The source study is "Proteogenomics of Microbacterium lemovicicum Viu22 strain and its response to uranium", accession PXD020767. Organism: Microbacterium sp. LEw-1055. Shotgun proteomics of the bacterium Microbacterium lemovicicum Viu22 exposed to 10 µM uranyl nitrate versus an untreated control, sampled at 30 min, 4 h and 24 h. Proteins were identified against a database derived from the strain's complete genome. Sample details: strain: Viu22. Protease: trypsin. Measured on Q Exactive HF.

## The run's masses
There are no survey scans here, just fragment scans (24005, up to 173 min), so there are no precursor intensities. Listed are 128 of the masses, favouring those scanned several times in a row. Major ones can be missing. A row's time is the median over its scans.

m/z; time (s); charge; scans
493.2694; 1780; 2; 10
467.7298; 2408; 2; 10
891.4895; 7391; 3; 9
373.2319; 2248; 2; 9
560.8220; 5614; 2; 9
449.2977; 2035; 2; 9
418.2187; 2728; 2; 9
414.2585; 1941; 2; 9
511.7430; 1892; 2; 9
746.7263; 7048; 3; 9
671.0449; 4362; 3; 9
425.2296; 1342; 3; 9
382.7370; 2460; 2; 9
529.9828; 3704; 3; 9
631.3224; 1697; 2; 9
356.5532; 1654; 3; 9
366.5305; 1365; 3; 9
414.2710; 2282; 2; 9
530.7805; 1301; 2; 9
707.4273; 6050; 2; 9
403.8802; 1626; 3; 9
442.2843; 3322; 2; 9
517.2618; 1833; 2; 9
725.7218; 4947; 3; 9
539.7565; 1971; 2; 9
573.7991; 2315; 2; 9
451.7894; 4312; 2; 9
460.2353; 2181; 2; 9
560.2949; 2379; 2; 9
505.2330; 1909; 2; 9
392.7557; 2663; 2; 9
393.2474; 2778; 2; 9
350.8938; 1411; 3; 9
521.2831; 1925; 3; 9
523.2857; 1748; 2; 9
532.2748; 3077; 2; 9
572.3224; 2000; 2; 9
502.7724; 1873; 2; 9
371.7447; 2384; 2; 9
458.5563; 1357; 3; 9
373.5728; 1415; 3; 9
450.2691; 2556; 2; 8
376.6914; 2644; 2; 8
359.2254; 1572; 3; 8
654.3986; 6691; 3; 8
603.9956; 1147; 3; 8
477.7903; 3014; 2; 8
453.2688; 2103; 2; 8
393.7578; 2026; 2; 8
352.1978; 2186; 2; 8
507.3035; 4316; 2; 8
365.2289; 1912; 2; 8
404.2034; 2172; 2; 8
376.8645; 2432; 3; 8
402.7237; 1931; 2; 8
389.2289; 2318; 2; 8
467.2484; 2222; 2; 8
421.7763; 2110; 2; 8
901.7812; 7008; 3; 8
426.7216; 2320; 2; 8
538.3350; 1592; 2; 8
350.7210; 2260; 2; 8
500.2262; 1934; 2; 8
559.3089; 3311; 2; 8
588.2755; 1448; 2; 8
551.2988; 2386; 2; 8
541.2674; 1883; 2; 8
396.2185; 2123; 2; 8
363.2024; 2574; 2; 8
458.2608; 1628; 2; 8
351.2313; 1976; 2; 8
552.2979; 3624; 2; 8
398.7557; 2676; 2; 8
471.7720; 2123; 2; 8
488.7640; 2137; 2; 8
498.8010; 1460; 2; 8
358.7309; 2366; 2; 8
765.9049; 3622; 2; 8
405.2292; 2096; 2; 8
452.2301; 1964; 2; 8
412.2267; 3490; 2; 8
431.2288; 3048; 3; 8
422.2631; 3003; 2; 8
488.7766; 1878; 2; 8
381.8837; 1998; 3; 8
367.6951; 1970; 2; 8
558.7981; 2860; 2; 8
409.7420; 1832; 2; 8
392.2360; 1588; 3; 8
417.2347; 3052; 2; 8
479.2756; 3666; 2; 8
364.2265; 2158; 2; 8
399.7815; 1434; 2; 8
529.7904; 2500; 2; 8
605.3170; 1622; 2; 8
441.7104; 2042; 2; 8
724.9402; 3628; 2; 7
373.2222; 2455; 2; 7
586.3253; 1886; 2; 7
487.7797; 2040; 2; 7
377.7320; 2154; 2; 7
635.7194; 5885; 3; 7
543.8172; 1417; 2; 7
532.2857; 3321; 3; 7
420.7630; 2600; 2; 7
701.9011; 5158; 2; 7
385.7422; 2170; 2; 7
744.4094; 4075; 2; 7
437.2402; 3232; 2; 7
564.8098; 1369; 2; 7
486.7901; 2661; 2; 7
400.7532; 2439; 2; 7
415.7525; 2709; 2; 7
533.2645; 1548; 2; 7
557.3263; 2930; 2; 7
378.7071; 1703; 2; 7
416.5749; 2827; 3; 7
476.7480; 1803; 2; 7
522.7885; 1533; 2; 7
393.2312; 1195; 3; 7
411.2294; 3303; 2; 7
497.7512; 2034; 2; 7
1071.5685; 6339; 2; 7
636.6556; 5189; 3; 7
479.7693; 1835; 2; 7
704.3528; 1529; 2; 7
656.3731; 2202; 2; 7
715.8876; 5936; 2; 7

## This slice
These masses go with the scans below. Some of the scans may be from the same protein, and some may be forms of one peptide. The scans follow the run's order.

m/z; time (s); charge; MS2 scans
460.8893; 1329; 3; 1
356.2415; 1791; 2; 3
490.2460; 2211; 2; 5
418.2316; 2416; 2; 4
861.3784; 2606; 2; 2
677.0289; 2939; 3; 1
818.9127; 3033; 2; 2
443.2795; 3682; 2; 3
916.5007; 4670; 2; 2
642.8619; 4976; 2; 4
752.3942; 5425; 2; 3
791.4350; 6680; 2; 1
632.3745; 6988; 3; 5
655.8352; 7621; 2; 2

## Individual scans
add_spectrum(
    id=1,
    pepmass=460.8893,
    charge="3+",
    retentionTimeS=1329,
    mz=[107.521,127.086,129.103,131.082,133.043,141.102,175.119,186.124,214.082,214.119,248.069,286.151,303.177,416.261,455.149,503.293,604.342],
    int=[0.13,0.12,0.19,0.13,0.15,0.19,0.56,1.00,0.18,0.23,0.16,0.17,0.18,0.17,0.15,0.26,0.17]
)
Leading candidate: NVC[Carbamidomethyl]SATGSTSIQR
Conf.: near certain
Assigned peaks:
Imm-C(cam): 133.043
y1: 175.119
a2: 186.124
b2: 214.119
int. C[Carbamidomethyl]S: 248.069
y2-NH3: 286.151
y2: 303.177
y3: 416.261
y4: 503.293
y5: 604.342

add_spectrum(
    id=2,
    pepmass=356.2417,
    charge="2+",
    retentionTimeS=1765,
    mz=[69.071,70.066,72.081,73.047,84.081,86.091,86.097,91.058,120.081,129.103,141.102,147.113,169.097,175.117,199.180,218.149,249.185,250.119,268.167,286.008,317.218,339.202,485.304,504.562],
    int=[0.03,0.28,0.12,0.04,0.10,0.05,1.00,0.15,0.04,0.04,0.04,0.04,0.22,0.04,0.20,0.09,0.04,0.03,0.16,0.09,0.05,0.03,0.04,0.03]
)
Leading candidate: PAVAIIK
Conf.: toss-up
Other possibilities: ILPAVAK - long shot
Assigned peaks, assuming the first:
Imm-P: 70.066
Imm-V: 72.081
Imm-K-NH3: 84.081
Imm-L/I: 86.097
y1-H2O: 129.103
a2: 141.102
y1: 147.113
b2: 169.097
b3: 268.167
b4: 339.202

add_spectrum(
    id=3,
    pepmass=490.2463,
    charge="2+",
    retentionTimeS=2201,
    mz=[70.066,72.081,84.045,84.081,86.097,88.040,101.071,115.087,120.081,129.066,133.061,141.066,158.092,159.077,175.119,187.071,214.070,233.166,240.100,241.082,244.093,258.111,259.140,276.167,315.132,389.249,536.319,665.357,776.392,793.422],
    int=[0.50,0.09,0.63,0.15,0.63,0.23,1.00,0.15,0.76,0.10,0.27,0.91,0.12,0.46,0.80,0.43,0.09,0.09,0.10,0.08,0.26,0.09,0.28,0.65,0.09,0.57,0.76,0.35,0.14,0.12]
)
Leading candidate: ADQEFLTR
Conf.: near certain
Assigned peaks:
Imm-E-H2O: 84.045
Imm-L/I: 86.097
Imm-D: 88.040
Imm-Q: 101.071
Imm-F: 120.081
y1-NH3: 158.092
a2: 159.077
y1: 175.119
b2: 187.071
int. DQ: 244.093
y2-NH3: 259.140
y2: 276.167
b3: 315.132
y3: 389.249
y4: 536.319
y5: 665.357
y6-NH3: 776.392
y6: 793.422

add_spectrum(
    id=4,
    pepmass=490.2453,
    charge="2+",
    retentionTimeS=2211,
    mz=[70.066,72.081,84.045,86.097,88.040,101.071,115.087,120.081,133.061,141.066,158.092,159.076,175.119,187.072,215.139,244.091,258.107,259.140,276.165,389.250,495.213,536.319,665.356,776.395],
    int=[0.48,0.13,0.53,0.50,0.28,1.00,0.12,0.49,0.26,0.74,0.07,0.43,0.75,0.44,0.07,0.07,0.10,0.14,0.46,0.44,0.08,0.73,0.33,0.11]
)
The same precursor as scan 3 and at about the same time. Shared peaks include scan 3's b2, y1, y2, y3, y4 and y5.
Leading candidate: ADQEFLTR
Conf.: near certain
Assigned peaks:
Imm-E-H2O: 84.045
Imm-L/I: 86.097
Imm-D: 88.040
Imm-Q: 101.071
Imm-F: 120.081
y1-NH3: 158.092
a2: 159.076
y1: 175.119
b2: 187.072
int. LT: 215.139
int. DQ: 244.091
int. QE: 258.107
y2-NH3: 259.140
y2: 276.165
y3: 389.250
y4: 536.319
y5: 665.356
y6-NH3: 776.395

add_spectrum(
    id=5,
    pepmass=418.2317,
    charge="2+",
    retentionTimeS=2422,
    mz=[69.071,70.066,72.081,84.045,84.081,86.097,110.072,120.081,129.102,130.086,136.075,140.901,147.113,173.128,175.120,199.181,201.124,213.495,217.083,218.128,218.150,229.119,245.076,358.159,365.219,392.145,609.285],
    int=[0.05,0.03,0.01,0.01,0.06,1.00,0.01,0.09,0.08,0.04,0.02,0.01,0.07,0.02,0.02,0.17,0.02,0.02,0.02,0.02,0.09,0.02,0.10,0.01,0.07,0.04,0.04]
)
Leading candidate: IIDEFAK
Conf.: likely
Assigned peaks:
Imm-E-H2O: 84.045
Imm-K-NH3: 84.081
Imm-L/I: 86.097
Imm-F: 120.081
y1-H2O: 129.102
y1-NH3: 130.086
y1: 147.113
a2: 199.181
y2-NH3: 201.124
int. DE-CO: 217.083
y2: 218.150
int. ID: 229.119
int. DE: 245.076
int. IDE: 358.159
y3: 365.219
int. DEF: 392.145
y5: 609.285

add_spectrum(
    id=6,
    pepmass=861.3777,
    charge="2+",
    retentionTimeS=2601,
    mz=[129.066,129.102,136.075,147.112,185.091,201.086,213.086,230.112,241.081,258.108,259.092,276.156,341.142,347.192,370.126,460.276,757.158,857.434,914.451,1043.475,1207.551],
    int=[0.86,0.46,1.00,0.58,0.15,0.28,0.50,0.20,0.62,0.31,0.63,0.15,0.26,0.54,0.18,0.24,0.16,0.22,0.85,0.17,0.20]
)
Leading candidate: GAEEEYEGGPDQLAEK
Conf.: near certain
Assigned peaks:
b2: 129.066
y1-H2O: 129.102
Imm-Y: 136.075
y1: 147.112
int. PD-CO: 185.091
int. AE: 201.086
int. PD: 213.086
a3: 230.112
int. EE-H2O: 241.081
b3: 258.108
int. EE: 259.092
y2: 276.156
int. PDQ: 341.142
y3: 347.192
y4: 460.276
y8: 857.434
y9: 914.451

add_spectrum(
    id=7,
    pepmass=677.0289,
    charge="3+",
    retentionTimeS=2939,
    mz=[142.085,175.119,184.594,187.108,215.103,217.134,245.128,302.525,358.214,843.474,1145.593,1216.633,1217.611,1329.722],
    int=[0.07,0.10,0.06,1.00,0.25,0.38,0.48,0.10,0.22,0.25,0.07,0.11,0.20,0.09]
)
Leading candidate: DVQPFLIANSTPEKGKER
Conf.: very likely
Assigned peaks:
y1: 175.119
a2: 187.108
b2: 215.103
int. PF-CO: 217.134
int. PF: 245.128
int. PFL: 358.214
y7: 843.474
y10: 1145.593
y11: 1216.633
y12: 1329.722

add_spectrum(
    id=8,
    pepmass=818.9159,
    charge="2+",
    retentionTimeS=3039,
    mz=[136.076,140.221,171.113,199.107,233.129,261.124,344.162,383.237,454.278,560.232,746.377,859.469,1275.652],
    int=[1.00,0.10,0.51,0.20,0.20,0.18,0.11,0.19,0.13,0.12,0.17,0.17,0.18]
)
Leading candidate: TPYSETVIYEAHVK
Conf.: very likely
Assigned peaks:
Imm-Y: 136.076
a2: 171.113
b2: 199.107
int. PY-CO: 233.129
int. PY: 261.124
b3-H2O: 344.162
y3: 383.237
y4: 454.278
b5-H2O: 560.232
y6: 746.377
y7: 859.469
y11: 1275.652

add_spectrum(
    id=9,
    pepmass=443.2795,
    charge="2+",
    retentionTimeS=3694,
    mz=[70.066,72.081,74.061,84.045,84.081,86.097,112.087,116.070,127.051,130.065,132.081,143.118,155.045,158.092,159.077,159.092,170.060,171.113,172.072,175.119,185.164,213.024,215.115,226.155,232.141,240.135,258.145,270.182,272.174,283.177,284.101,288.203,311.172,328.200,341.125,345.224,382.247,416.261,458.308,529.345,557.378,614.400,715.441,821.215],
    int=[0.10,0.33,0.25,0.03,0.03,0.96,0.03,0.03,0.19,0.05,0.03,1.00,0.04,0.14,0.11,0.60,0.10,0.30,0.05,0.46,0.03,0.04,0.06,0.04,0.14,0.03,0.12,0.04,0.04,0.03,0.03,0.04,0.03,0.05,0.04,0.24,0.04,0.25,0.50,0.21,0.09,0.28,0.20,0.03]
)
Leading candidate: GLTGVILGR
Conf.: near certain
Assigned peaks:
Imm-V: 72.081
Imm-T: 74.061
Imm-L/I: 86.097
Imm-R-NH3: 112.087
a2: 143.118
y1-NH3: 158.092
int. TG: 159.077
b2: 171.113
y1: 175.119
y2-NH3: 215.115
y2: 232.141
int. TGV-H2O: 240.135
int. TGV: 258.145
int. GVI: 270.182
b4-H2O: 311.172
y3-NH3: 328.200
y3: 345.224
y4: 458.308
y5: 557.378
y6: 614.400
y7: 715.441

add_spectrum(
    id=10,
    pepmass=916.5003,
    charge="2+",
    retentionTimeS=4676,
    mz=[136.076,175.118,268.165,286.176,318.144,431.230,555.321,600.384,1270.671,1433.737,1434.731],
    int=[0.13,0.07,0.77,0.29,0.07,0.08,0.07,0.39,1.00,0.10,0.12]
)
Leading candidate: ATIIYPSTQAADGIALAR
Conf.: very likely
Assigned peaks:
Imm-Y: 136.076
y1: 175.118
b3-H2O: 268.165
b3: 286.176
y6: 600.384
y13: 1270.671
y14: 1433.737
y14 M+1: 1434.731

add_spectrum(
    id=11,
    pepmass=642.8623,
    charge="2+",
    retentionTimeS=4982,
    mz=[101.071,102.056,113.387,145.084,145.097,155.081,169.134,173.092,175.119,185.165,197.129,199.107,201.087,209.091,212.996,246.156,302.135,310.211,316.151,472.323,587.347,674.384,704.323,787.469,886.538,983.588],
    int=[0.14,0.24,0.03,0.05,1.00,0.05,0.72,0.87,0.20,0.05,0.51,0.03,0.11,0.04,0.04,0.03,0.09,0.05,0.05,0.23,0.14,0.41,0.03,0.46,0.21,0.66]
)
Leading candidate: TAEPVISDLLAR
Conf.: near certain
Assigned peaks:
Imm-E: 102.056
a2: 145.097
b2-H2O: 155.081
int. PV-CO: 169.134
b2: 173.092
y1: 175.119
int. PV: 197.129
int. AE: 201.087
y2: 246.156
b3: 302.135
int. PVI: 310.211
int. ISD: 316.151
y4: 472.323
y5: 587.347
y6: 674.384
y7: 787.469
y8: 886.538
y9: 983.588

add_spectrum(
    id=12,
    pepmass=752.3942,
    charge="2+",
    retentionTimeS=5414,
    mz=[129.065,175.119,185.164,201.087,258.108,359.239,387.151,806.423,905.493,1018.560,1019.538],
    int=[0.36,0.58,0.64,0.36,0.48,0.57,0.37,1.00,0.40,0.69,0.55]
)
Leading candidate: AGEEVLVQFGDLAR
Conf.: near certain
Assigned peaks:
b2: 129.065
y1: 175.119
b3: 258.108
y3: 359.239
b4: 387.151
y7: 806.423
y8: 905.493
y9: 1018.560

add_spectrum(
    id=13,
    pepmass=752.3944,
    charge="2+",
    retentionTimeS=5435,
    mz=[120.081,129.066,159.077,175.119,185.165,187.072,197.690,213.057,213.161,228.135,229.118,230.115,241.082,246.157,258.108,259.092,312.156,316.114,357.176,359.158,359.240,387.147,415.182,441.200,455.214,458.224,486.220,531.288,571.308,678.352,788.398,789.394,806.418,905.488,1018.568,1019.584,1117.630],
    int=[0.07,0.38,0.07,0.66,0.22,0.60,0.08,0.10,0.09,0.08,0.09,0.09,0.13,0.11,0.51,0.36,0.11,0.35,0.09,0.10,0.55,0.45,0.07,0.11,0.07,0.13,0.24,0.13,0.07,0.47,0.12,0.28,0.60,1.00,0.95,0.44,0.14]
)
Same precursor as scan 12 and at about the same time. Recurring here: scan 12's b2, b3, b4, y1, y3, y7, y8 and y9.
Leading candidate: AGEEVLVQFGDLAR
Conf.: near certain
Assigned peaks:
Imm-F: 120.081
b2: 129.066
int. GE-CO: 159.077
y1: 175.119
int. VL-CO: 185.165
int. GE: 187.072
int. VL: 213.161
int. VQ: 228.135
int. EV: 229.118
a3: 230.115
int. EE-H2O: 241.082
y2: 246.157
b3: 258.108
int. EE: 259.092
int. GEE: 316.114
int. GDLA: 357.176
a4: 359.158
y3: 359.240
b4: 387.147
int. GEEV: 415.182
a5: 458.224
b5: 486.220
y5: 531.288
y6: 678.352
y7-H2O: 788.398
y7-NH3: 789.394
y7: 806.418
y8: 905.488
y9: 1018.568
y10: 1117.630

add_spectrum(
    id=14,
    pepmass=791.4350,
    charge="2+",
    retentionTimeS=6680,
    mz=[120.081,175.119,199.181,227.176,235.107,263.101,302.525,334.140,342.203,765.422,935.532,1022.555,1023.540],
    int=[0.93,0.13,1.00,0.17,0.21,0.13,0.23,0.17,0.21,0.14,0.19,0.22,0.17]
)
Leading candidate: LIDFASGLSLGLYGR
Conf.: very likely
Assigned peaks:
Imm-F: 120.081
y1: 175.119
a2: 199.181
b2: 227.176
int. DF-CO: 235.107
int. DF: 263.101
int. DFA: 334.140
b3: 342.203
y7: 765.422
y9: 935.532
y10: 1022.555

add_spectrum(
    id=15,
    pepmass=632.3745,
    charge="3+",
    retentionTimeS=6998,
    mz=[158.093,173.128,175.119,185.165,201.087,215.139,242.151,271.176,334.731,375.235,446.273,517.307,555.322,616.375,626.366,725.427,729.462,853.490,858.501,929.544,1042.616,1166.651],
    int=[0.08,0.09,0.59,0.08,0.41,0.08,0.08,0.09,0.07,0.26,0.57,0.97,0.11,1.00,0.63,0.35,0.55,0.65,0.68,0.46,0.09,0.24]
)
Leading candidate: KGAALNAVQIAEIVAASLR
Conf.: near certain
Assigned peaks:
y1-NH3: 158.093
y1: 175.119
int. AE: 201.087
int. QI: 242.151
y2-NH3: 271.176
y3: 375.235
y4: 446.273
y5: 517.307
b6: 555.322
y6: 616.375
b7: 626.366
b8: 725.427
y7: 729.462
b9: 853.490
y8: 858.501
y9: 929.544
y10: 1042.616
b12: 1166.651

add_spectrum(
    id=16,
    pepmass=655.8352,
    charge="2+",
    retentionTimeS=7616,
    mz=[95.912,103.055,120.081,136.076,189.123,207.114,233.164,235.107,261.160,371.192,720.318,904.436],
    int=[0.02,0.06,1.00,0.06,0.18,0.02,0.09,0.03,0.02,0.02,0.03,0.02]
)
Leading candidate: YALEQDLAAFIG
Conf.: likely
Other possibilities: YALEQDLAAFLG - long shot
Assigned peaks, assuming the first:
Imm-F: 120.081
Imm-Y: 136.076
y2: 189.123
a2: 207.114
int. FI-CO: 233.164
b2: 235.107
int. FI: 261.160
int. LEQ: 371.192
b6: 720.318
b8: 904.436

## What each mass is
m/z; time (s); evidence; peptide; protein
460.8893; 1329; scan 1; NVC[Carbamidomethyl]SATGSTSIQR; -
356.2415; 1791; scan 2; PAVAIIK (only a guess); -
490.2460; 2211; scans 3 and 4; ADQEFLTR; -
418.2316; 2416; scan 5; IIDEFAK (uncertain); fabH, if the peptide is right
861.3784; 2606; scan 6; GAEEEYEGGPDQLAEK; -
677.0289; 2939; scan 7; DVQPFLIANSTPEKGKER; -
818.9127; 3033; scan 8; TPYSETVIYEAHVK; -
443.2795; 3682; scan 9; GLTGVILGR; -
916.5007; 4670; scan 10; ATIIYPSTQAADGIALAR; -
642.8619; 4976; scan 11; TAEPVISDLLAR; -
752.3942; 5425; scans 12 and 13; AGEEVLVQFGDLAR; -
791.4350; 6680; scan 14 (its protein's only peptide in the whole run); LIDFASGLSLGLYGR; sepF (rests on one peptide)
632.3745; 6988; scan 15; KGAALNAVQIAEIVAASLR; -
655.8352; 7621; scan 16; YALEQDLAAFIG (I or L uncertain); trxA